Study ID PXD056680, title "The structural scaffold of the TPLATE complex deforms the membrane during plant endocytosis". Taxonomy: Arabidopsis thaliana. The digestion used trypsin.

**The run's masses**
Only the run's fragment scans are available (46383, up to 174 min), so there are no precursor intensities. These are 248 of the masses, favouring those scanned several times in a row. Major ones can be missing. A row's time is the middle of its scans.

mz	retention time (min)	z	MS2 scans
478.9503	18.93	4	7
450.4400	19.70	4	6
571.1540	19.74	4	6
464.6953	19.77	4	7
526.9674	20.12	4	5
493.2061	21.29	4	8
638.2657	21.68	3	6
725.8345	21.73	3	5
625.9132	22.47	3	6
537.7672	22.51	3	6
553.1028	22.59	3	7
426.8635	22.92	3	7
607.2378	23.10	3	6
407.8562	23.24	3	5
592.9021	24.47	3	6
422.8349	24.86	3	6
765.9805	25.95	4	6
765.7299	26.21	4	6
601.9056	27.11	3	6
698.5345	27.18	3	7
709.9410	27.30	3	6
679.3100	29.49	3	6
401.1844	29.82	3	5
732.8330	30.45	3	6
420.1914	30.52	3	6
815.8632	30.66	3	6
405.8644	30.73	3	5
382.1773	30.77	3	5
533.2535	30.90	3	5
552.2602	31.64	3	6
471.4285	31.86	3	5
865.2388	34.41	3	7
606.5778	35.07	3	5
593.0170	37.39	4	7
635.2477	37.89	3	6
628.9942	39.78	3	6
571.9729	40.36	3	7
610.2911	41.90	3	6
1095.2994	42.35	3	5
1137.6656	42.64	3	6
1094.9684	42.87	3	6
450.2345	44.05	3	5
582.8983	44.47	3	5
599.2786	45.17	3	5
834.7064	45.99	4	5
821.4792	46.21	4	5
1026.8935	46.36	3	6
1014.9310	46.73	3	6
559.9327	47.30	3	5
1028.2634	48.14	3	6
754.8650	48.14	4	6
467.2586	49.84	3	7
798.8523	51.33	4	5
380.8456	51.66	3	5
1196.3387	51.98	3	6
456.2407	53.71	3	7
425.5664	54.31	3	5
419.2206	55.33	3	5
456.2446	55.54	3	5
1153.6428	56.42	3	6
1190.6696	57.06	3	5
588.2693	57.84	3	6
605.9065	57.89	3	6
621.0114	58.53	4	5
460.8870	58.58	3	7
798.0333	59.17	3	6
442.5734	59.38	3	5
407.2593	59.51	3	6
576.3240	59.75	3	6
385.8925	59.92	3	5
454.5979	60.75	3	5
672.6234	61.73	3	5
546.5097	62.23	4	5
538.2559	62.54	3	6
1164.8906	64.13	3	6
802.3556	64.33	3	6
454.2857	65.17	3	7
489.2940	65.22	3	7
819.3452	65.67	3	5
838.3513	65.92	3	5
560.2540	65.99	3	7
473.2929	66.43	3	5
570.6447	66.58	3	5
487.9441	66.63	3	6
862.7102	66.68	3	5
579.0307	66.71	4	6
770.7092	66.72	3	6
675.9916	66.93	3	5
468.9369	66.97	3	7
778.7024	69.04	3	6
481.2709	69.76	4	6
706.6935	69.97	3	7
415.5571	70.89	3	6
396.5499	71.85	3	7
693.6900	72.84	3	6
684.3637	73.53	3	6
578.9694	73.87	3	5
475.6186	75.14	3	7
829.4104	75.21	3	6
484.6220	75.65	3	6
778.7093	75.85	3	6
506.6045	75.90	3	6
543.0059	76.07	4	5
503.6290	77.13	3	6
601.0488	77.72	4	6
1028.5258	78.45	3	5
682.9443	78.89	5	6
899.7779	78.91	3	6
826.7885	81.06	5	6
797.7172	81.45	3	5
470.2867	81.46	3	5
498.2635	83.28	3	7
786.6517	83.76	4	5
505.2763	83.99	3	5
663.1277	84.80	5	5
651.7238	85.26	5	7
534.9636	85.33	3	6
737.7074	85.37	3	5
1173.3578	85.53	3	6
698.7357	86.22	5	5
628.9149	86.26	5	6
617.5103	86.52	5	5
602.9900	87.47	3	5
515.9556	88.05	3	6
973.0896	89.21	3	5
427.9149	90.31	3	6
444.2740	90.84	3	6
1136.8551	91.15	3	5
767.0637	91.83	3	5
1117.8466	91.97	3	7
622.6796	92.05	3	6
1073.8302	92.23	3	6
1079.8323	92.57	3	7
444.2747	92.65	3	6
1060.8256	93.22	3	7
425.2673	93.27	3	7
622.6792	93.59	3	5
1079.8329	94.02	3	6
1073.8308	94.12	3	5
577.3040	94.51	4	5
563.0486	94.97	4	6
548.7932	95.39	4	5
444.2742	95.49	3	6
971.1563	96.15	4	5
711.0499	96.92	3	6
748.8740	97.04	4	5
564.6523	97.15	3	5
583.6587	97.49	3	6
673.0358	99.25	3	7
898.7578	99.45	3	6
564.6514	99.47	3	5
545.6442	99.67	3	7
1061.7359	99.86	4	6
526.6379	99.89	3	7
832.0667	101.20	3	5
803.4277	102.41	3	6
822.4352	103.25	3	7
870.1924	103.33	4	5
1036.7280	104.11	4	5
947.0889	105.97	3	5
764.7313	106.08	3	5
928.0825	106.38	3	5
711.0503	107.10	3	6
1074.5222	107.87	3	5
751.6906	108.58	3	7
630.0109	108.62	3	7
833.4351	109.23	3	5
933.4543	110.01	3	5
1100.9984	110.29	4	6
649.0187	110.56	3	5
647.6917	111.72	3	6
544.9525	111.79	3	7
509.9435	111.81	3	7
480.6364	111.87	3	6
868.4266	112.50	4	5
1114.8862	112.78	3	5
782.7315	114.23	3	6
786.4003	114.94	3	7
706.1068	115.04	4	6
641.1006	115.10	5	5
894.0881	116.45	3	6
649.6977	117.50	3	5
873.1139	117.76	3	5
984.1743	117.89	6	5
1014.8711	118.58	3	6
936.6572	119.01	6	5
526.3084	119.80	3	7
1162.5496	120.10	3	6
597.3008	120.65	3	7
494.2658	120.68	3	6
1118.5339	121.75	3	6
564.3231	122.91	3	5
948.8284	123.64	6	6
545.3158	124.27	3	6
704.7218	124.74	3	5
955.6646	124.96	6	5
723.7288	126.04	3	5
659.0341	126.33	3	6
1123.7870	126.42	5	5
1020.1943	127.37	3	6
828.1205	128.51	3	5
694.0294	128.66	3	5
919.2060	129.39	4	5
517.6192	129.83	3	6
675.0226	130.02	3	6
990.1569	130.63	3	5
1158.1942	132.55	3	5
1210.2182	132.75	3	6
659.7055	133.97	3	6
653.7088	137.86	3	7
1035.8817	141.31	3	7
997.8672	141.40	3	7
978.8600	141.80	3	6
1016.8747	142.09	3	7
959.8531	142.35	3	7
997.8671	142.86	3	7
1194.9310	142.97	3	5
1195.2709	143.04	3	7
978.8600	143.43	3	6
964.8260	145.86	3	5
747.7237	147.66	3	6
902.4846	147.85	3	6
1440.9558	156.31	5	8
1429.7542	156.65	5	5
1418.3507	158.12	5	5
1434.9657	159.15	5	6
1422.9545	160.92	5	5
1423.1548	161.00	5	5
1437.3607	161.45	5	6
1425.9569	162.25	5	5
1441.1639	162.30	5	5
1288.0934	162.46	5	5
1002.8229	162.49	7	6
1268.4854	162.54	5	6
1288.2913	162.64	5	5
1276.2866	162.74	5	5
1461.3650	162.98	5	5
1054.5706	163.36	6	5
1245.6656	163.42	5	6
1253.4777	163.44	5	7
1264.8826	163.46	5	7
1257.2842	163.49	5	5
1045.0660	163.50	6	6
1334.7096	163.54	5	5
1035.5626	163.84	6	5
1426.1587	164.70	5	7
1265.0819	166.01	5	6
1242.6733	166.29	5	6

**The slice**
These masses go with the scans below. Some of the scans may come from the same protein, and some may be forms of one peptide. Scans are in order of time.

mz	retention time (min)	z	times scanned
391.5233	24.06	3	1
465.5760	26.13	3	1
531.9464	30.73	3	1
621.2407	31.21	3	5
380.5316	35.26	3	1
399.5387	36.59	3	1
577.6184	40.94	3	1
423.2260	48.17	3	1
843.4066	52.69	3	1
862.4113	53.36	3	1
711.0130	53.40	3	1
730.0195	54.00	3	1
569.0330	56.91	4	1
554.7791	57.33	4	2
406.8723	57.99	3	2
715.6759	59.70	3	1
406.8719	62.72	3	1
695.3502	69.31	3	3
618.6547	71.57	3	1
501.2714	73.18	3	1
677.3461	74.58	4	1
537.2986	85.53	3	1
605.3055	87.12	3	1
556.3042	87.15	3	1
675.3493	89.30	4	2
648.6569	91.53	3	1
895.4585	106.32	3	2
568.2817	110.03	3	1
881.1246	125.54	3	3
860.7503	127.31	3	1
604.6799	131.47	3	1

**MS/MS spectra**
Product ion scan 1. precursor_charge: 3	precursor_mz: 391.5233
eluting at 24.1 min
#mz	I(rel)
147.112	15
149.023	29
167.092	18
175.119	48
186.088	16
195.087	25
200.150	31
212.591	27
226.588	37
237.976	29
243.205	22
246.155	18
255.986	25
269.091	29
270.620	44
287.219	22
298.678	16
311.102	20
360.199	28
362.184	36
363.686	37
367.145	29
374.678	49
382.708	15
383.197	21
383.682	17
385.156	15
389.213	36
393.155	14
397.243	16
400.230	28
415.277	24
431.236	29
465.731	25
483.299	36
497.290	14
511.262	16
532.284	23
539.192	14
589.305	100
What each peak is: 175.119 (y(1)+ +R) | 246.155 (y(2)+ +A) | 360.199 (y(3)+ +N) | 431.236 (y(4)+ +A) | 532.284 (y(5)+ +T) | 589.305 (y(6)+ +G) | 363.686 (y(7)++ +H) | 465.731 (y(9)++ +FG) | 383.682 (y(8)-NH3++) | 362.184 (a(3)+)
Best hit: NQFGHGTANAR (confidence 99%)

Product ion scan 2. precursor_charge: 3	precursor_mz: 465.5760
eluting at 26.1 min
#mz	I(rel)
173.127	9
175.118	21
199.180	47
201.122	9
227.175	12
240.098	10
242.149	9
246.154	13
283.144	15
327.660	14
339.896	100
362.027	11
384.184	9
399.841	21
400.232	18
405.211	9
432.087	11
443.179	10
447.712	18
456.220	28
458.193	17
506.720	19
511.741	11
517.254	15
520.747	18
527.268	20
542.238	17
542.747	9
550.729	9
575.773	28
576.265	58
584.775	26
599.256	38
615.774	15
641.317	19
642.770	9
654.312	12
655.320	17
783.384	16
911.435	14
What each peak is: 175.118 (y(1)+ +R) | 246.154 (y(2)+ +A) | 527.268 (y(4)+ +SH(cam)) | 655.320 (y(5)+ +Q) | 783.384 (y(6)+ +Q) | 911.435 (y(7)+ +Q) | 456.220 (y(7)++) | 520.747 (y(8)++ +E) | 584.775 (y(9)++ +Q) | 641.317 (y(10)++ +L) | 227.175 (b(2)+ +LL) | 447.712 (y(7)-NH3++) | 511.741 (y(8)-H2O++) | 575.773 (y(9)-H2O++) | 576.265 (y(9)-NH3++) | 199.180 (a(2)+) | 242.149 (internal-LQ)
Best hit: LLQEQQQSH(cam)AR (confidence 75%)

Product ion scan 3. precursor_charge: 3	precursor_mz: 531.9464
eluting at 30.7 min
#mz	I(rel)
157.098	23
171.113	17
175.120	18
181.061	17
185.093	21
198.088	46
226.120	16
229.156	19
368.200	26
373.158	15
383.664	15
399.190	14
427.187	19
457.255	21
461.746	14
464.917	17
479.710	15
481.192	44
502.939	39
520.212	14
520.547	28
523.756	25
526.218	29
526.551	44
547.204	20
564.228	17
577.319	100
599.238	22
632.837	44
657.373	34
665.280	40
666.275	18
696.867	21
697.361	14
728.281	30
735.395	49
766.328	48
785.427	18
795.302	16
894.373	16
What each peak is: 175.120 (y(1)+ +R) | 735.395 (y(6)+) | 368.200 (y(6)++) | 577.319 (y(10)++) | 502.939 (y(13)+++ +PQQ) | 185.093 (b(2)+ +SP) | 632.837 (y(11)-NH3++) | 696.867 (y(12)-NH3++) | 157.098 (a(2)+)
Best hit: SPQQPLAHPHQPTR (confidence 90%)

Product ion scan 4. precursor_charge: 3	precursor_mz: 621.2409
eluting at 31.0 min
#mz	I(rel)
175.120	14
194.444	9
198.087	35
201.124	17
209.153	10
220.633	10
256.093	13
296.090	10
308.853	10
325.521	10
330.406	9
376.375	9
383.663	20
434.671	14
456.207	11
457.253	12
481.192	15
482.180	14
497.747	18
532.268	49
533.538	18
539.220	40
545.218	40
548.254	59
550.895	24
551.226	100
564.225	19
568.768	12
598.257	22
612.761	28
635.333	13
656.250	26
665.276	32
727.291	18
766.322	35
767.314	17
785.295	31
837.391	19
What each peak is: no assignments
Best hit: not identified

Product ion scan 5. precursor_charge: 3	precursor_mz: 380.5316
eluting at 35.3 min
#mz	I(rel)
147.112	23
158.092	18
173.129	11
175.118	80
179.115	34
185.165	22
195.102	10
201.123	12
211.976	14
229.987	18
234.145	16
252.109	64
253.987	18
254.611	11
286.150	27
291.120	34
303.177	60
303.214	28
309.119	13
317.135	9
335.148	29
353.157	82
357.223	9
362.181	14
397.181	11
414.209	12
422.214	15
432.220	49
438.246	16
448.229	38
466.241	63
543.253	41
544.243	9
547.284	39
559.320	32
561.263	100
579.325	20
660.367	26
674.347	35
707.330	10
What each peak is: 175.118 (y(1)+ +R) | 303.177 (y(2)+ +Q) | 432.220 (y(3)+ +E) | 561.263 (y(4)+ +E) | 674.347 (y(5)+ +L) | 252.109 (b(2)+ +HN) | 353.157 (b(3)+ +T) | 466.241 (b(4)+ +L) | 579.325 (b(5)+ +L) | 158.092 (y(1)-NH3+) | 286.150 (y(2)-NH3+) | 414.209 (y(3)-H2O+) | 543.253 (y(4)-H2O+) | 335.148 (b(3)-H2O+) | 448.229 (b(4)-H2O+) | 438.246 (a(4)+)
Best hit: HNTLLEEQR (confidence 99%)

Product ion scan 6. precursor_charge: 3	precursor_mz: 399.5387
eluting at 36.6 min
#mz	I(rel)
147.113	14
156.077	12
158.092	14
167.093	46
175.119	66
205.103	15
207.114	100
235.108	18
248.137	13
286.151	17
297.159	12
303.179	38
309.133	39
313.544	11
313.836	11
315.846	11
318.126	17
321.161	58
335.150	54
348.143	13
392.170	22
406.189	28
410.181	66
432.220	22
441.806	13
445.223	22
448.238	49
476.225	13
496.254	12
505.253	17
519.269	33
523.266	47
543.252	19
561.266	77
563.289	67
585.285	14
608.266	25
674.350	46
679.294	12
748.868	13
What each peak is: 175.119 (y(1)+ +R) | 303.179 (y(2)+ +Q) | 432.220 (y(3)+ +E) | 561.266 (y(4)+ +E) | 674.350 (y(5)+ +L) | 309.133 (b(2)+ +(cam)-HN) | 410.181 (b(3)+ +T) | 523.266 (b(4)+ +L) | 158.092 (y(1)-NH3+) | 286.151 (y(2)-NH3+) | 543.252 (y(4)-H2O+) | 392.170 (b(3)-H2O+) | 505.253 (b(4)-H2O+) | 167.093 (a(1)+)
Best hit: (cam)-HNTLLEEQR (confidence 40%); else H(cam)NTLLEEQR (confidence 30%)

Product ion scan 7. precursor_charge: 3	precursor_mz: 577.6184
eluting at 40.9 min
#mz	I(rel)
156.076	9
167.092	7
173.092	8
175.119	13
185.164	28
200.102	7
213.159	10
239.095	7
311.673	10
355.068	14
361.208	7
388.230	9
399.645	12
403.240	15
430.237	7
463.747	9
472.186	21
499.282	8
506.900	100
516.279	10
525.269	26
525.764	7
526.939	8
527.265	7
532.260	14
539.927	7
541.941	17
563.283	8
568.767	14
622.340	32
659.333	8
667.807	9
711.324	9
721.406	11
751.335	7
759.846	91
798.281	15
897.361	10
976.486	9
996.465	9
What each peak is: 175.119 (y(1)+ +R) | 388.230 (y(3)+ +VN) | 622.340 (y(5)+ +PH) | 311.673 (y(5)++) | 721.406 (y(6)+ +V) | 361.208 (y(6)++) | 996.465 (y(8)+ +C(cam)D) | 667.807 (y(11)++ +SHN) | 711.324 (y(12)++ +S) | 759.846 (y(13)++ +P) | 506.900 (y(13)+++) | 213.159 (b(2)+ +IV) | 751.335 (y(13)-NH3++) | 185.164 (a(2)+) | 472.186 (internal-C(cam)DVP)
Best hit: IVPSSHNC(cam)DVPHVNR (confidence 99%)

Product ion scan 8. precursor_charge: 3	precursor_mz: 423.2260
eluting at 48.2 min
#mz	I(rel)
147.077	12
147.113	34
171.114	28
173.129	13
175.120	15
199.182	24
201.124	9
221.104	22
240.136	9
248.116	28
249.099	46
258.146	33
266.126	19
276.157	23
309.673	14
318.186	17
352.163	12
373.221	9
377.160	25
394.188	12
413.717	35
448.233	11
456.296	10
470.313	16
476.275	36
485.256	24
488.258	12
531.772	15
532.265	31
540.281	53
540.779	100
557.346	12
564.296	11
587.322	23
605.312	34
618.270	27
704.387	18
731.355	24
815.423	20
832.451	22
What each peak is: 147.113 (y(1)+ +K) | 276.157 (y(2)+ +E) | 476.275 (y(4)+ +SL) | 605.312 (y(5)+ +E) | 704.387 (y(6)+ +V) | 832.451 (y(7)+ +Q) | 485.256 (y(8)++ +H) | 171.114 (b(2)+ +GL) | 564.296 (b(5)+ +QHQ) | 258.146 (y(2)-H2O+) | 815.423 (y(7)-NH3+) | 540.281 (y(9)-H2O++) | 540.779 (y(9)-NH3++) | 488.258 (b(9)-NH3++) | 173.129 (internal-SL-CO) | 201.124 (internal-SL) | 266.126 (internal-QH) | 394.188 (internal-QHQ)
Best hit: GLQHQVESLEK (confidence 99%)

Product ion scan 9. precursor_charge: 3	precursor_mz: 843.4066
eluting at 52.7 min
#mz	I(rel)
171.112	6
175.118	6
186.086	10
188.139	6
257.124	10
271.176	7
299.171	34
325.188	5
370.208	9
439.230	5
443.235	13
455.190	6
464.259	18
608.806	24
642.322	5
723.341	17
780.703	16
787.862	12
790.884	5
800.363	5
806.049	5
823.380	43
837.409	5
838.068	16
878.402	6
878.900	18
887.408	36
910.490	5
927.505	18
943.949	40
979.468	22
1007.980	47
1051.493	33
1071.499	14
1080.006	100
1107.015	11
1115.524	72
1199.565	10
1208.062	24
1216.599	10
What each peak is: 175.118 (y(1)+ +R) | 443.235 (y(4)+ +PNG) | 927.505 (y(8)+) | 464.259 (y(8)++) | 1216.599 (y(11)+ +SSD) | 608.806 (y(11)++) | 723.341 (y(13)++ +ND) | 787.862 (y(14)++ +E) | 823.380 (y(15)++ +A) | 887.408 (y(16)++ +Q) | 943.949 (y(17)++ +L) | 979.468 (y(18)++ +A) | 1007.980 (y(19)++ +G) | 1051.493 (y(20)++ +S) | 1080.006 (y(21)++ +G) | 1115.524 (y(22)++ +A) | 1208.062 (y(24)++ +GQ) | 171.112 (b(2)+ +IG) | 299.171 (b(3)+ +Q) | 370.208 (b(4)+ +A) | 642.322 (b(8)+) | 910.490 (y(8)-NH3+) | 1199.565 (y(11)-NH3+) | 878.402 (y(16)-H2O++) | 878.900 (y(16)-NH3++) | 1071.499 (y(21)-NH3++) | 1107.015 (y(22)-NH3++) | 271.176 (a(3)+) | 837.409 (precursor-H2O+++) | 186.086 (internal-GQ) | 257.124 (internal-GQA)
Best hit: IGQAGSGALQAENDSSDQSIRPNGR (confidence 99%)

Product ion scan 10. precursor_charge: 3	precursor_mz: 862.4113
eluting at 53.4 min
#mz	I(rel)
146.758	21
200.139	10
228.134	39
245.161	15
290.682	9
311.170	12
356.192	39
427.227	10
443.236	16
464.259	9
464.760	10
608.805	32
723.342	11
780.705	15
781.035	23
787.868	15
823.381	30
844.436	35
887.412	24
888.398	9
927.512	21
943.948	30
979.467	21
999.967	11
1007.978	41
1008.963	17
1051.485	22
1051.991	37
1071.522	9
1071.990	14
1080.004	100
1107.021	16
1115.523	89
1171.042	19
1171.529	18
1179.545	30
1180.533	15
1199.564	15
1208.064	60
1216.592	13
Relative to scan 9, this peptide measures about 57.01 Da heavier. The peaks in common include scan 9's y(16)++, y(17)++, y(18)++, y(19)++, y(20)++, y(21)++, y(22)++ and y(24)++. Moved by the same mass: scan 9's b(2)+ to 228.134, b(3)+ to 356.192, b(4)+ to 427.227.
What each peak is: 443.236 (y(4)+) | 927.512 (y(8)+) | 464.259 (y(8)++) | 1216.592 (y(11)+ +SSD) | 608.805 (y(11)++) | 723.342 (y(13)++ +ND) | 787.868 (y(14)++ +E) | 823.381 (y(15)++ +A) | 887.412 (y(16)++ +Q) | 943.948 (y(17)++ +L) | 979.467 (y(18)++ +A) | 1007.978 (y(19)++ +G) | 1051.485 (y(20)++ +S) | 1080.004 (y(21)++ +G) | 1115.523 (y(22)++ +A) | 1179.545 (y(23)++ +Q) | 1208.064 (y(24)++ +G) | 228.134 (b(2)+ +(cam)-IG) | 356.192 (b(3)+ +Q) | 427.227 (b(4)+ +A) | 1071.990 (b(21)++) | 1199.564 (y(11)-NH3+) | 1107.021 (y(22)-NH3++) | 1171.042 (y(23)-NH3++) | 200.139 (a(2)+) | 464.760 (y(8)++ isotope) | 1051.991 (y(20)++ isotope)
Best hit: (cam)-IGQAGSGALQAENDSSDQSIRPNGR (confidence 90%)

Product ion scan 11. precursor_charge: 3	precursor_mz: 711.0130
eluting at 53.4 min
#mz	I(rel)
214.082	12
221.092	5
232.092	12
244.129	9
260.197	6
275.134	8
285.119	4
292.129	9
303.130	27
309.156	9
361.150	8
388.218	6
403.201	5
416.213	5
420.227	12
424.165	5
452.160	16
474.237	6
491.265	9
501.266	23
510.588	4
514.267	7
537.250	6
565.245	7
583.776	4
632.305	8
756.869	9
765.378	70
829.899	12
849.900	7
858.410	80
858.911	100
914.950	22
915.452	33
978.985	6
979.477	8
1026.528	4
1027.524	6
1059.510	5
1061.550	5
What each peak is: 765.378 (y(13)++) | 829.899 (y(14)++ +E) | 858.410 (y(15)++ +G) | 914.950 (y(16)++ +I) | 978.985 (y(18)++ +GA) | 232.092 (b(3)+ +SSG) | 303.130 (b(4)+ +A) | 416.213 (b(5)+ +I) | 420.227 (y(7)-NH3++) | 756.869 (y(13)-NH3++) | 849.900 (y(15)-NH3++) | 214.082 (b(3)-H2O+) | 285.119 (b(4)-H2O+) | 275.134 (a(4)+) | 388.218 (a(5)+) | 858.911 (y(15)++ isotope) | 915.452 (y(16)++ isotope)
Best hit: SSGAIGEPSC(cam)SIENRPINSR (confidence 90%)

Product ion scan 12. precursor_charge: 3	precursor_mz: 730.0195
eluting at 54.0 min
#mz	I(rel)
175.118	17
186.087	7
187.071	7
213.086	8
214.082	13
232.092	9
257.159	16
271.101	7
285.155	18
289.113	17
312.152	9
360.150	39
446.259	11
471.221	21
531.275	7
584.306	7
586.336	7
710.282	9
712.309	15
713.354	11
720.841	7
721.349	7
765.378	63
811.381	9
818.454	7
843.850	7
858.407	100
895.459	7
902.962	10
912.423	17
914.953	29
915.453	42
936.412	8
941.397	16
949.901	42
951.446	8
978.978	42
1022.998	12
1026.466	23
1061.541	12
What each peak is: 175.118 (y(1)+ +R) | 765.378 (y(13)++) | 858.407 (y(15)++ +GE) | 914.953 (y(16)++ +I) | 978.978 (y(18)++ +GA) | 232.092 (b(2)+ +(cam)-SS) | 289.113 (b(3)+ +G) | 360.150 (b(4)+ +A) | 285.155 (y(5)-NH3++) | 214.082 (b(2)-H2O+) | 271.101 (b(3)-H2O+) | 187.071 (internal-GE) | 915.453 (y(16)++ isotope)
Best hit: (cam)-SSGAIGEPSC(cam)SIENRPINSR (confidence 40%)

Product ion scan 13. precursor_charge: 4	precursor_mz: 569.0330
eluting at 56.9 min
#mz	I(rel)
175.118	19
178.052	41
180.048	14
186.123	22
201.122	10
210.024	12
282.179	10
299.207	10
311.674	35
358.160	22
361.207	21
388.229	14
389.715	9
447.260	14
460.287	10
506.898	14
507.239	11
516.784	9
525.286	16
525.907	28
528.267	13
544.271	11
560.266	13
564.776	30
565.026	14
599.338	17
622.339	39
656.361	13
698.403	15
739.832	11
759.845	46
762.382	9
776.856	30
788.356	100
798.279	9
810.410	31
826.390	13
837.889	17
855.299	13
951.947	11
Relative to scan 7, this peptide measures about 542.27 Da heavier. The peaks in common include that scan's y(1)+, y(3)+, y(5)+, y(5)++ and y(6)++.
What each peak is: 175.118 (y(1)+ +R) | 388.229 (y(3)+ +VN) | 525.286 (y(4)+ +H) | 622.339 (y(5)+ +P) | 311.674 (y(5)++) | 361.207 (y(6)++ +V) | 739.832 (y(12)++) | 788.356 (y(13)++ +P) | 525.907 (y(13)+++) | 837.889 (y(14)++ +V) | 951.947 (y(16)++ +DI) | 599.338 (b(5)+) | 698.403 (b(6)+ +V) | 776.856 (b(13)++) | 826.390 (b(14)++ +V) | 389.715 (b(7)-NH3++) | 564.776 (precursor-NH3++++) | 358.160 (internal-LED) | 565.026 (precursor-NH3++++ isotope)
Best hit: KLEDIVPSSH(cam)NC(cam)DVPHVNR (confidence 60%); else KLEDIVPSSHNC(cam)D(cam)VPHVNR (confidence 10%)

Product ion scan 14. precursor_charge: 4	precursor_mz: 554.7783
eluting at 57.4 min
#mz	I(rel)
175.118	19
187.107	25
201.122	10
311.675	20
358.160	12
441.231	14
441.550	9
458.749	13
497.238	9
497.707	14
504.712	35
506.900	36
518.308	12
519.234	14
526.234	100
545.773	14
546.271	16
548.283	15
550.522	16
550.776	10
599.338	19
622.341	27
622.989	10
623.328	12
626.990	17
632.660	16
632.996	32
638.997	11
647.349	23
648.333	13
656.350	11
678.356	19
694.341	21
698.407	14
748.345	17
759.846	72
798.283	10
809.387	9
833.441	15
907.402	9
Compared with scan 7, this peptide measures about 485.25 Da heavier. Shared peaks include that scan's y(1)+, y(5)+, y(5)++, y(13)++ and y(13)+++. Moved by the same mass: that scan's b(2)+ to 698.407 (b(6)+ here).
What each peak is: 175.118 (y(1)+ +R) | 622.341 (y(5)+) | 311.675 (y(5)++) | 759.846 (y(13)++) | 506.900 (y(13)+++) | 809.387 (y(14)++ +V) | 599.338 (b(5)+) | 698.407 (b(6)+ +V) | 748.345 (b(13)++) | 550.522 (precursor-NH3++++) | 358.160 (internal-LED) | 550.776 (precursor-NH3++++ isotope)
Best hit: KLEDIVPSSHNC(cam)DVPHVNR (confidence 90%)

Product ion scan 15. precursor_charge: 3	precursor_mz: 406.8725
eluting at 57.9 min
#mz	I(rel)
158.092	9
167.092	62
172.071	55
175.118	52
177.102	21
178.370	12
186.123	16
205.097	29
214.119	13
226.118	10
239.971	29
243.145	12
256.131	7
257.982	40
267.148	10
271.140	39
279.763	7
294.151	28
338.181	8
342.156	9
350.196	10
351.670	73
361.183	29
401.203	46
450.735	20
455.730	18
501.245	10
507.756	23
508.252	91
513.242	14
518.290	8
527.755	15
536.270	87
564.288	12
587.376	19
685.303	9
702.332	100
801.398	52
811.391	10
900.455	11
What each peak is: 175.118 (y(1)+ +R) | 361.183 (y(3)+ +GE) | 508.252 (y(4)+ +F) | 702.332 (y(5)+ +H(cam)) | 351.670 (y(5)++) | 801.398 (y(6)+ +V) | 401.203 (y(6)++) | 450.735 (y(7)++ +V) | 507.756 (y(8)++ +N) | 536.270 (y(9)++ +G) | 205.097 (b(2)+ +FG) | 158.092 (y(1)-NH3+) | 685.303 (y(5)-NH3+) | 527.755 (y(9)-NH3++) | 177.102 (a(2)+) | 172.071 (internal-GN) | 186.123 (internal-NV-CO) | 214.119 (internal-NV) | 271.140 (internal-GNV) | 342.156 (internal-H(cam)F)
Best hit: FGNVVH(cam)FGER (confidence 75%)

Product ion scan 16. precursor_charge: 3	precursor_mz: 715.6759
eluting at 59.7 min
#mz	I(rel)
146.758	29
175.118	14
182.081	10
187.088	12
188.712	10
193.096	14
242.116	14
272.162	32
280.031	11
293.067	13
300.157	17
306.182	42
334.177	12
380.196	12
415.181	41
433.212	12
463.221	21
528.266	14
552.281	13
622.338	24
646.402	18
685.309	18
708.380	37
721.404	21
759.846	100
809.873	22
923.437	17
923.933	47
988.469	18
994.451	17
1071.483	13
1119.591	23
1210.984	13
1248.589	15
What each peak is: 175.118 (y(1)+ +R) | 622.338 (y(5)+) | 721.404 (y(6)+ +V) | 759.846 (y(13)++) | 923.437 (y(16)++ +DIV) | 300.157 (b(2)+ +(cam)-LE) | 415.181 (b(3)+ +D) | 528.266 (b(4)+ +I) | 272.162 (a(2)+)
Best hit: (cam)-LEDIVPSSHNC(cam)DVPHVNR (confidence 25%); else LE(cam)DIVPSSHNC(cam)DVPHVNR (confidence 10%)

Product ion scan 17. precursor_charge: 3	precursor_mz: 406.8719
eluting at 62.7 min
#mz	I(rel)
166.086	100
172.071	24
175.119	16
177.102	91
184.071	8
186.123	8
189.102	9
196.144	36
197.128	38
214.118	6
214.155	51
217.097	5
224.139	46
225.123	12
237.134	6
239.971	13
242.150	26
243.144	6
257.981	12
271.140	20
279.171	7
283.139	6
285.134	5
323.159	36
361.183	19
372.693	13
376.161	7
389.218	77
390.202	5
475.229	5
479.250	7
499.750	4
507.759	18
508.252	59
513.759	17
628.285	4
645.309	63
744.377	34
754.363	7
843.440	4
What each peak is: 175.119 (y(1)+ +R) | 361.183 (y(3)+ +GE) | 508.252 (y(4)+ +F) | 645.309 (y(5)+ +H) | 323.159 (y(5)++) | 744.377 (y(6)+ +V) | 372.693 (y(6)++) | 843.440 (y(7)+ +V) | 479.250 (y(8)++ +N) | 507.759 (y(9)++ +G) | 376.161 (b(3)+ +(cam)-FGN) | 475.229 (b(4)+ +V) | 628.285 (y(5)-NH3+) | 177.102 (a(1)+) | 172.071 (internal-GN) | 186.123 (internal-NV-CO) | 214.118 (internal-NV) | 237.134 (internal-VH) | 271.140 (internal-GNV) | 285.134 (internal-HF)
Best hit: (cam)-FGNVVHFGER (confidence 85%)

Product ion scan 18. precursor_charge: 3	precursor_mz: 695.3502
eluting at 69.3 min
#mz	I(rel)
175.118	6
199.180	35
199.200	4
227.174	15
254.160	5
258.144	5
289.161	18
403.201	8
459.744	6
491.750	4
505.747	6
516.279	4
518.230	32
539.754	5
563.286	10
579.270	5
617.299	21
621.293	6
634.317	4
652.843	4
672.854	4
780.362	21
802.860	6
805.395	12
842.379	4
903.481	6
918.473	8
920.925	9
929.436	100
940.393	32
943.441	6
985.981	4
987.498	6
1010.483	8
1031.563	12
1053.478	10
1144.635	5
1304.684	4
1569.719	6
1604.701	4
What each peak is: 175.118 (y(1)+ +R) | 289.161 (y(2)+ +N) | 518.230 (y(5)+ +GGD) | 617.299 (y(6)+ +V) | 780.362 (y(7)+ +Y) | 940.393 (y(8)+ +C(cam)) | 1053.478 (y(9)+ +L) | 1604.701 (y(14)+) | 802.860 (y(14)++) | 929.436 (y(16)++ +PR) | 985.981 (y(17)++ +L) | 227.174 (b(2)+ +IL) | 1031.563 (b(9)+) | 516.279 (b(9)++) | 1144.635 (b(10)+ +L) | 1304.684 (b(11)+ +C(cam)) | 652.843 (b(11)++) | 920.925 (y(16)-NH3++) | 199.180 (a(2)+) | 254.160 (internal-PR)
Best hit: ILPRPPDNQLC(cam)YVGGDNR (confidence 99%)

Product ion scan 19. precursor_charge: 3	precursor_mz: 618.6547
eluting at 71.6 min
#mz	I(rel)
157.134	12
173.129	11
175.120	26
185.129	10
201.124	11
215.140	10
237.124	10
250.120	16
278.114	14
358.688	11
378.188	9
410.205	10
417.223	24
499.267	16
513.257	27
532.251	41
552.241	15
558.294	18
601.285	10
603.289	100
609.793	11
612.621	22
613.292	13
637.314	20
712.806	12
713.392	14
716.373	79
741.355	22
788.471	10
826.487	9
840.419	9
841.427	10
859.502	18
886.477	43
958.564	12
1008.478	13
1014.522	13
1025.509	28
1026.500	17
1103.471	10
What each peak is: 175.120 (y(1)+ +R) | 417.223 (y(3)+ +NQ) | 532.251 (y(4)+ +D) | 603.289 (y(5)+ +A) | 716.373 (y(6)+ +L) | 358.688 (y(6)++) | 886.477 (y(8)+ +GL) | 1014.522 (y(9)+ +Q) | 185.129 (b(2)+ +LA) | 741.355 (b(7)+) | 840.419 (b(8)+ +V) | 1025.509 (b(10)+ +QG) | 1008.478 (b(10)-NH3+) | 157.134 (a(2)+) | 841.427 (b(8)+ isotope)
Best hit: LAAQNQDVQGLLADNQR (confidence 99%)

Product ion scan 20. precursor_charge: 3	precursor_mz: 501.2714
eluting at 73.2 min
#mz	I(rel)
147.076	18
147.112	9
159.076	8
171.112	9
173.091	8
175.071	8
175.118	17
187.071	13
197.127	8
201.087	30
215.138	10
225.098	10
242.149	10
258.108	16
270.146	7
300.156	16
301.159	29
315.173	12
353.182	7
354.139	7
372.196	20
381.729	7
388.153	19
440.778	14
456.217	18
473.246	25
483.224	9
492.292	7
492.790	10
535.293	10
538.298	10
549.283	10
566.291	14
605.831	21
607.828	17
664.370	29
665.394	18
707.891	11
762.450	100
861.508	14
What each peak is: 175.118 (y(1)+ +R) | 665.394 (y(5)+) | 762.450 (y(6)+ +P) | 381.729 (y(6)++) | 861.508 (y(7)+ +V) | 607.828 (y(10)++ +ESH) | 664.370 (y(11)++ +L) | 707.891 (y(12)++ +S) | 175.071 (b(2)+ +SS) | 270.146 (b(3)-H2O+) | 147.076 (a(2)+) | 354.139 (internal-ESH)
Best hit: SSLESHVPYTILR (confidence 99%)

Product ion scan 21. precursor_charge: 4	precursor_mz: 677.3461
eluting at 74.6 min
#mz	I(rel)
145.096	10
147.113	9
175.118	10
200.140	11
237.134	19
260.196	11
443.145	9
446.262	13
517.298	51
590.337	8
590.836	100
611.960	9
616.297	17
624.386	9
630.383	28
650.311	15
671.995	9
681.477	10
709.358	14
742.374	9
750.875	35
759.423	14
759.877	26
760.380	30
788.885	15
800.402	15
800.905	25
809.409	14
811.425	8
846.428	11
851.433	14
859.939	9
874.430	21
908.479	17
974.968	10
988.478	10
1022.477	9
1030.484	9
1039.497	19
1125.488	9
What each peak is: 147.113 (y(1)+ +K) | 260.196 (y(2)+ +L) | 446.262 (y(4)+ +AD) | 517.298 (y(5)+ +A) | 630.383 (y(6)+ +I) | 759.423 (y(7)+ +E) | 1022.477 (y(18)++) | 237.134 (b(2)+ +VH) | 709.358 (b(12)++) | 759.877 (b(13)++ +T) | 809.409 (b(14)++ +V) | 859.939 (b(15)++ +T) | 750.875 (b(13)-H2O++) | 800.402 (b(14)-H2O++) | 800.905 (b(14)-NH3++) | 851.433 (b(15)-NH3++) | 1030.484 (b(18)-NH3++) | 760.380 (b(13)++ isotope)
Best hit: VHTVLISTQH(cam)DETVTNDEIAADLK (confidence 50%); else VHTVLISTQHDE(cam)TVTNDEIAADLK (confidence 15%); else VHTVLISTQHD(cam)ETVTNDEIAADLK (confidence 5%)

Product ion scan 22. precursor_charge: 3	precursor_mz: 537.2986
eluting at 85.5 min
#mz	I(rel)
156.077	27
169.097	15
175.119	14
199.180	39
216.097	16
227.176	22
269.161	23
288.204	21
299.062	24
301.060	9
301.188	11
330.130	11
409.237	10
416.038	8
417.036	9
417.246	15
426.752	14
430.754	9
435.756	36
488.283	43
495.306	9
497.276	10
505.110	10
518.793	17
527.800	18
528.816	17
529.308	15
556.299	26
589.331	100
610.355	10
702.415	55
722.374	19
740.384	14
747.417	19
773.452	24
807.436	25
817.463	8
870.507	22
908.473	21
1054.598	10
What each peak is: 175.119 (y(1)+ +R) | 288.204 (y(2)+ +L) | 417.246 (y(3)+ +E) | 488.283 (y(4)+ +A) | 589.331 (y(5)+ +T) | 702.415 (y(6)+ +L) | 773.452 (y(7)+ +A) | 870.507 (y(8)+ +P) | 435.756 (y(8)++) | 1054.598 (y(10)+ +PS) | 527.800 (y(10)++) | 227.176 (b(2)+ +LL) | 556.299 (b(5)+ +EEA) | 740.384 (b(7)+ +PS) | 908.473 (b(9)+ +PA) | 426.752 (y(8)-H2O++) | 518.793 (y(10)-H2O++) | 722.374 (b(7)-H2O+) | 199.180 (a(2)+) | 169.097 (internal-AP) | 330.130 (internal-EEA)
Best hit: LLEEAPSPALTAELR (confidence 99%)

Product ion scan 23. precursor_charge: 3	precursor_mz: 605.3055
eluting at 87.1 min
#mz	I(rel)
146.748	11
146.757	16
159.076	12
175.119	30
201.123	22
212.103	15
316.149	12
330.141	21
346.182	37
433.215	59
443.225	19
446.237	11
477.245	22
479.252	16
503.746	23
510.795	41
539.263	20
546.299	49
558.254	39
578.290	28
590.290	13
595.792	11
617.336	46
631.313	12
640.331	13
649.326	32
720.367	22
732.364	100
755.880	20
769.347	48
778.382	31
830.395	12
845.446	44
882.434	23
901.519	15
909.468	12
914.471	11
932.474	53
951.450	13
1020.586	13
What each peak is: 175.119 (y(1)+ +R) | 346.182 (y(3)+ +GN) | 433.215 (y(4)+ +S) | 546.299 (y(5)+ +L) | 617.336 (y(6)+ +A) | 732.364 (y(7)+ +D) | 845.446 (y(8)+ +L) | 932.474 (y(9)+ +S) | 330.141 (b(3)+ +NSQ) | 443.225 (b(4)+ +I) | 558.254 (b(5)+ +D) | 769.347 (b(7)+ +PN) | 882.434 (b(8)+ +I) | 914.471 (y(9)-H2O+) | 951.450 (b(9)-H2O+) | 201.123 (internal-IS) | 212.103 (internal-PN) | 316.149 (internal-SLD) | 640.331 (internal-PNISLD)
Best hit: NSQIDPNISLDALSGNR (confidence 99%)

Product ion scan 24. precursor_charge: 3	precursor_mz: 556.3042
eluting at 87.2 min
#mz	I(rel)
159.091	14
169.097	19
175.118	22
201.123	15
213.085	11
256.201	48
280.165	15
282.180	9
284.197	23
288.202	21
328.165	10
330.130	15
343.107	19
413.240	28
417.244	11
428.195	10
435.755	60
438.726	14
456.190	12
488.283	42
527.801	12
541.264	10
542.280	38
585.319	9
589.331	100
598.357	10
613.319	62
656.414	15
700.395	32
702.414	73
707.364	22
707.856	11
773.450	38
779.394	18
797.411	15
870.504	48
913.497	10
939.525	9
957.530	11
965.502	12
Against scan 22, this peptide measures about 57.02 Da heavier. Shared peaks include that scan's y(3)+, y(4)+, y(5)+, y(6)+, y(7)+, y(8)+, y(8)++ and y(10)++. Shifted by that mass: scan 22's b(2)+ to 284.197, b(5)+ to 613.319, b(7)+ to 797.411, b(9)+ to 965.502.
What each peak is: 175.118 (y(1)+ +R) | 288.202 (y(2)+ +L) | 417.244 (y(3)+ +E) | 488.283 (y(4)+ +A) | 589.331 (y(5)+ +T) | 702.414 (y(6)+ +L) | 773.450 (y(7)+ +A) | 870.504 (y(8)+ +P) | 435.755 (y(8)++) | 957.530 (y(9)+ +S) | 527.801 (y(10)++ +P) | 284.197 (b(2)+ +(cam)-LL) | 413.240 (b(3)+ +E) | 542.280 (b(4)+ +E) | 613.319 (b(5)+ +A) | 797.411 (b(7)+ +PS) | 965.502 (b(9)+ +PA) | 939.525 (y(9)-H2O+) | 779.394 (b(7)-H2O+) | 256.201 (a(2)+) | 585.319 (a(5)+) | 169.097 (internal-AP) | 282.180 (internal-PAL) | 330.130 (internal-EEA)
Best hit: (cam)-LLEEAPSPALTAELR (confidence 70%)

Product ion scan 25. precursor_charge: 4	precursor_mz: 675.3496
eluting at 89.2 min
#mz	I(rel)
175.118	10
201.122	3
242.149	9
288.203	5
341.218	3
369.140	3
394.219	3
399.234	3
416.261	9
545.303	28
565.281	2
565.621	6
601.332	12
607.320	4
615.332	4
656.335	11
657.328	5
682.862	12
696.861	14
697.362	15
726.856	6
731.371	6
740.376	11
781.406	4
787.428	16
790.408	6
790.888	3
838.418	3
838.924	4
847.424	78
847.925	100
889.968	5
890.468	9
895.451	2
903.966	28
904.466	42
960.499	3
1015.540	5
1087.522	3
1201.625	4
What each peak is: no assignments
Best hit: no confident match

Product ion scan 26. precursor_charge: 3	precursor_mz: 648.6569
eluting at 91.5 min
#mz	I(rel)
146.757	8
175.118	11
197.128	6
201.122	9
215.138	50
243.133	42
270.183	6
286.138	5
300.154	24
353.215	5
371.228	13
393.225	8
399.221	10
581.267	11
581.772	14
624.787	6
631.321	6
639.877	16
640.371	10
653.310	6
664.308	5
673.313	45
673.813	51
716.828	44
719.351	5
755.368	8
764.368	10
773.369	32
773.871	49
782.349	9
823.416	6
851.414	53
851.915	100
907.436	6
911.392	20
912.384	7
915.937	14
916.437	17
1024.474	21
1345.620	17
What each peak is: 175.118 (y(1)+ +R) | 393.225 (y(3)+ +FA) | 653.310 (y(5)+ +ME) | 782.349 (y(6)+ +E) | 911.392 (y(7)+ +E) | 1024.474 (y(8)+ +L) | 581.267 (y(9)++ +H) | 624.787 (y(10)++ +S) | 1345.620 (y(11)+ +P) | 673.313 (y(11)++) | 716.828 (y(12)++ +S) | 773.369 (y(13)++ +L) | 851.414 (y(15)++ +GV) | 915.937 (y(16)++ +E) | 243.133 (b(2)+ +LE) | 300.154 (b(3)+ +G) | 399.221 (b(4)+ +V) | 664.308 (y(11)-H2O++) | 764.368 (y(13)-H2O++) | 215.138 (a(2)+) | 371.228 (a(4)+) | 201.122 (internal-LS) | 270.183 (internal-GVL) | 286.138 (internal-EGV) | 581.772 (y(9)++ isotope) | 673.813 (y(11)++ isotope) | 773.871 (y(13)++ isotope) | 851.915 (y(15)++ isotope) | 916.437 (y(16)++ isotope)
Best hit: LEGVLSPSHLEEMEFAR (confidence 99%)

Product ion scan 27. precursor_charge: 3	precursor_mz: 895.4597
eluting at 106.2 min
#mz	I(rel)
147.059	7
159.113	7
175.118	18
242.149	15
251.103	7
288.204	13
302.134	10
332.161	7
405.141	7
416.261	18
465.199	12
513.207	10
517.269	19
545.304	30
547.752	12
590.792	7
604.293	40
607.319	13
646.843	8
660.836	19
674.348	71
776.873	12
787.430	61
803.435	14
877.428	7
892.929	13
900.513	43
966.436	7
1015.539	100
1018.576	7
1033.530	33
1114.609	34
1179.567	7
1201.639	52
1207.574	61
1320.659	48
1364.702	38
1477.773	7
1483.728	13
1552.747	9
What each peak is: no assignments
Best hit: unidentified

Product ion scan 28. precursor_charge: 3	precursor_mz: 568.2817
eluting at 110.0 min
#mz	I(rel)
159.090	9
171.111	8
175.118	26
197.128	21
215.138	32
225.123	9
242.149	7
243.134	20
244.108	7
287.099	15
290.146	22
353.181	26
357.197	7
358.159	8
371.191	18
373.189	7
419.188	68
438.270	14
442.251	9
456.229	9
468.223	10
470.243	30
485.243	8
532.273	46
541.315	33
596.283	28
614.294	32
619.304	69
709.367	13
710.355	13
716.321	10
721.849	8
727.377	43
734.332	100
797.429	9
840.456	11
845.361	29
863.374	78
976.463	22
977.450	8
What each peak is: 175.118 (y(1)+ +R) | 290.146 (y(2)+ +D) | 419.188 (y(3)+ +E) | 532.273 (y(4)+ +L) | 619.304 (y(5)+ +S) | 734.332 (y(6)+ +D) | 863.374 (y(7)+ +E) | 976.463 (y(8)+ +L) | 243.134 (b(2)+ +EI) | 371.191 (b(3)+ +Q) | 614.294 (b(5)+ +WG) | 727.377 (b(6)+ +L) | 840.456 (b(7)+ +L) | 716.321 (y(6)-H2O+) | 845.361 (y(7)-H2O+) | 721.849 (y(12)-H2O++) | 225.123 (b(2)-H2O+) | 353.181 (b(3)-H2O+) | 596.283 (b(5)-H2O+) | 709.367 (b(6)-H2O+) | 710.355 (b(6)-NH3+) | 215.138 (a(2)+) | 171.111 (internal-GL) | 242.149 (internal-IQ) | 244.108 (internal-WG) | 358.159 (internal-LED) | 159.090 (immonium W)
Best hit: EIQWGLLEDSLEDR (confidence 99%)

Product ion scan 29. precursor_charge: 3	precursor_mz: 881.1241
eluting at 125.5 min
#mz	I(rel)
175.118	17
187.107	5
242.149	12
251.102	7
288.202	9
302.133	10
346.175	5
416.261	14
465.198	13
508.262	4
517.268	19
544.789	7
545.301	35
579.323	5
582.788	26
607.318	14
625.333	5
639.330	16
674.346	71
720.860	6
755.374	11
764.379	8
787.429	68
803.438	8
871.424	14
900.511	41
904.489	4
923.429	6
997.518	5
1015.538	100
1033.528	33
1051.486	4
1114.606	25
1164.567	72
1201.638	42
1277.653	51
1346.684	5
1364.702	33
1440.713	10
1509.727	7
What each peak is: 175.118 (y(1)+ +R) | 288.202 (y(2)+ +I) | 416.261 (y(3)+ +Q) | 545.301 (y(4)+ +E) | 674.346 (y(5)+ +E) | 787.429 (y(6)+ +I) | 900.511 (y(7)+ +L) | 1015.538 (y(8)+ +D) | 1114.606 (y(9)+ +V) | 1201.638 (y(10)+ +S) | 1364.702 (y(11)+ +Y) | 242.149 (b(2)+ +IQ) | 607.318 (b(5)+ +VEH) | 803.438 (b(7)+ +PV) | 904.489 (b(8)+ +T) | 1033.528 (b(9)+ +E) | 517.268 (b(9)++) | 1164.567 (b(10)+ +M) | 582.788 (b(10)++) | 1277.653 (b(11)+ +I) | 639.330 (b(11)++) | 1440.713 (b(12)+ +Y) | 720.860 (b(12)++) | 764.379 (b(13)++ +S) | 871.424 (b(15)++ +VD) | 997.518 (y(8)-H2O+) | 1346.684 (y(11)-H2O+) | 508.262 (b(9)-H2O++) | 1509.727 (b(13)-H2O+) | 755.374 (b(13)-H2O++) | 579.323 (a(5)+) | 187.107 (internal-SV) | 251.102 (internal-YS) | 302.133 (internal-SVD) | 465.198 (internal-YSVD)
Best hit: IQVEHPVTEMIYSVDLIEEQIR (confidence 99%)

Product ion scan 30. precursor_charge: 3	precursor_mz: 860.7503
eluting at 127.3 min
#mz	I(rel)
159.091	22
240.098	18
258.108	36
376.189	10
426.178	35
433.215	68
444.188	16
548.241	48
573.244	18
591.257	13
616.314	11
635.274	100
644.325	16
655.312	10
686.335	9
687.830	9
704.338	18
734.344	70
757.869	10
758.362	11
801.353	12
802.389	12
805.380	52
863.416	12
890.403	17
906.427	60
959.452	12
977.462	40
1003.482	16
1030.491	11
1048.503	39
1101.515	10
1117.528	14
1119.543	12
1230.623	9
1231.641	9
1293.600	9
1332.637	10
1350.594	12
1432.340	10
What each peak is: 376.189 (y(4)+) | 433.215 (y(5)+ +G) | 548.241 (y(6)+ +N(deam)) | 635.274 (y(7)+ +S) | 734.344 (y(8)+ +V) | 805.380 (y(9)+ +A) | 906.427 (y(10)+ +T) | 977.462 (y(11)+ +A) | 1048.503 (y(12)+ +A) | 1119.543 (y(13)+ +A) | 1293.600 (y(15)+ +SS) | 258.108 (b(2)+ +EQ) | 444.188 (b(3)+ +W) | 591.257 (b(4)+ +F) | 704.338 (b(5)+ +L) | 890.403 (b(7)+ +DA) | 1003.482 (b(8)+ +L) | 1117.528 (b(9)+ +N) | 1230.623 (b(10)+ +L) | 959.452 (y(11)-H2O+) | 1030.491 (y(12)-H2O+) | 1101.515 (y(13)-H2O+) | 240.098 (b(2)-H2O+) | 426.178 (b(3)-H2O+) | 573.244 (b(4)-H2O+) | 686.335 (b(5)-H2O+) | 801.353 (b(6)-H2O+) | 159.091 (immonium W)
Best hit: EQWFLDALNLGSSAAATAVSN(deam)GGSGR (confidence 99%)

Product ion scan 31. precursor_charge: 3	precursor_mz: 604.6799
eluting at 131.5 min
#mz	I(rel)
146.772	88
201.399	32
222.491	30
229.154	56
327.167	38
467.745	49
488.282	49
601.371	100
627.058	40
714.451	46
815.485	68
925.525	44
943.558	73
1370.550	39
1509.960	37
What each peak is: 488.282 (y(4)+) | 601.371 (y(5)+ +L) | 714.451 (y(6)+ +I) | 943.558 (y(8)+ +QT)
Best hit: LAELTNNIQTILEALR (confidence 90%)

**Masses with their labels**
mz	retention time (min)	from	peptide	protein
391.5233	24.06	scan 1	NQFGHGTANAR	TAF12
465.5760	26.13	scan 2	LLQEQQQSH(cam)AR (uncertain)	GYF domain-containing protein (A0A5S9W2N9), if the peptide is right
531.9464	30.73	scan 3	SPQQPLAHPHQPTR	TAF12
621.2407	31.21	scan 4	no label	-
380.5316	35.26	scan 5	HNTLLEEQR	GYF domain-containing protein (A0A5S9W2N9)
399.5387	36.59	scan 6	(cam)-HNTLLEEQR (only a guess)	GYF domain-containing protein (A0A5S9W2N9), if the peptide is right
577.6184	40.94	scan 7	IVPSSHNC(cam)DVPHVNR	ELF5A-2 (or a close relative)
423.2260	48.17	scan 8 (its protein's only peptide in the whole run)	GLQHQVESLEK	hypothetical protein (A0A178VYF7) (rests on one peptide)
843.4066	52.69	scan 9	IGQAGSGALQAENDSSDQSIRPNGR	a variant or close relative of TAF5
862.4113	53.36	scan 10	(cam)-IGQAGSGALQAENDSSDQSIRPNGR	a variant or close relative of TAF5
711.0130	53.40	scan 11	SSGAIGEPSC(cam)SIENRPINSR	GYF domain-containing protein (A0A5S9W2N9)
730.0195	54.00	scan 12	(cam)-SSGAIGEPSC(cam)SIENRPINSR (only a guess)	GYF domain-containing protein (A0A5S9W2N9), if the peptide is right
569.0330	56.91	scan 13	KLEDIVPSSH(cam)NC(cam)DVPHVNR (uncertain)	ELF5A-2 (or a close relative), if the peptide is right
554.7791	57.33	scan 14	KLEDIVPSSHNC(cam)DVPHVNR	ELF5A-2 (or a close relative)
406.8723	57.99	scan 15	FGNVVH(cam)FGER (uncertain)	CAC2, if the peptide is right
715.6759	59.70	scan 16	(cam)-LEDIVPSSHNC(cam)DVPHVNR (only a guess)	ELF5A-2 (or a close relative), if the peptide is right
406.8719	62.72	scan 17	(cam)-FGNVVHFGER	CAC2
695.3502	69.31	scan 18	ILPRPPDNQLC(cam)YVGGDNR	AT4g05150/C17L7_70 (Q940N7)
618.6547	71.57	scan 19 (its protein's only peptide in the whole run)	LAAQNQDVQGLLADNQR	FLXL1 (rests on one peptide)
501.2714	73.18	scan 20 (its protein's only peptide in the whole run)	SSLESHVPYTILR	NAP1 (rests on one peptide)
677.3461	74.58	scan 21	VHTVLISTQH(cam)DETVTNDEIAADLK (uncertain)	METK4 (or a close relative), if the peptide is right
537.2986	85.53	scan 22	LLEEAPSPALTAELR	CAC2
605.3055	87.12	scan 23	NSQIDPNISLDALSGNR	GYF domain-containing protein (A0A5S9W2N9)
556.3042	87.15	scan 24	(cam)-LLEEAPSPALTAELR (uncertain)	CAC2, if the peptide is right
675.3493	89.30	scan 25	no label	-
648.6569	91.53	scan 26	LEGVLSPSHLEEMEFAR	TAF5
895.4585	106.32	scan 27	no label	-
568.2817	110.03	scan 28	EIQWGLLEDSLEDR	TAF5
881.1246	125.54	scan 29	IQVEHPVTEMIYSVDLIEEQIR	CAC2
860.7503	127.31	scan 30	EQWFLDALNLGSSAAATAVSN(deam)GGSGR	AT4g05150/C17L7_70 (Q940N7)
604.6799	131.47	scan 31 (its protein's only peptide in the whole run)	LAELTNNIQTILEALR	LARP1B (rests on one peptide)

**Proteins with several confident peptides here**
- Scans 1 and 3: 2 peptides of Transcription initiation factor TFIID subunit 12 (TAF12, Q9SR71). These scans cover residues 345-358 and 511-521 of its 539 residues.
- Scans 5, 11 and 23: 3 peptides of GYF domain-containing protein (C24_LOCUS2709, A0A5S9W2N9). These scans cover residues 700-719, 721-737 and 971-979 of its 1492 residues. Scans 2, 6 and 12 may belong here too.
- Scans 7 and 14: 2 peptides of Eukaryotic translation initiation factor 5A-2 (ELF5A-2, Q93VP3). These scans cover residues 69-87 of its 159 residues. Each could also come from a close relative. Scans 13 and 16 may belong here too.
- Scans 9, 10, 26 and 28: 3 peptides of Transcription initiation factor TFIID subunit 5 (TAF5, Q6S7B0) or of its close relatives.
- Scans 17, 22 and 29: 3 peptides of Biotin carboxylase, chloroplastic (CAC2, O04983). These scans cover residues 290-299, 310-324 and 365-386 of its 537 residues. Scans 15 and 24 may belong here too.
- Scans 18 and 30: 2 peptides of AT4g05150/C17L7_70 (At4g05150, Q940N7). These scans cover residues 69-86 and 189-214 of its 477 residues.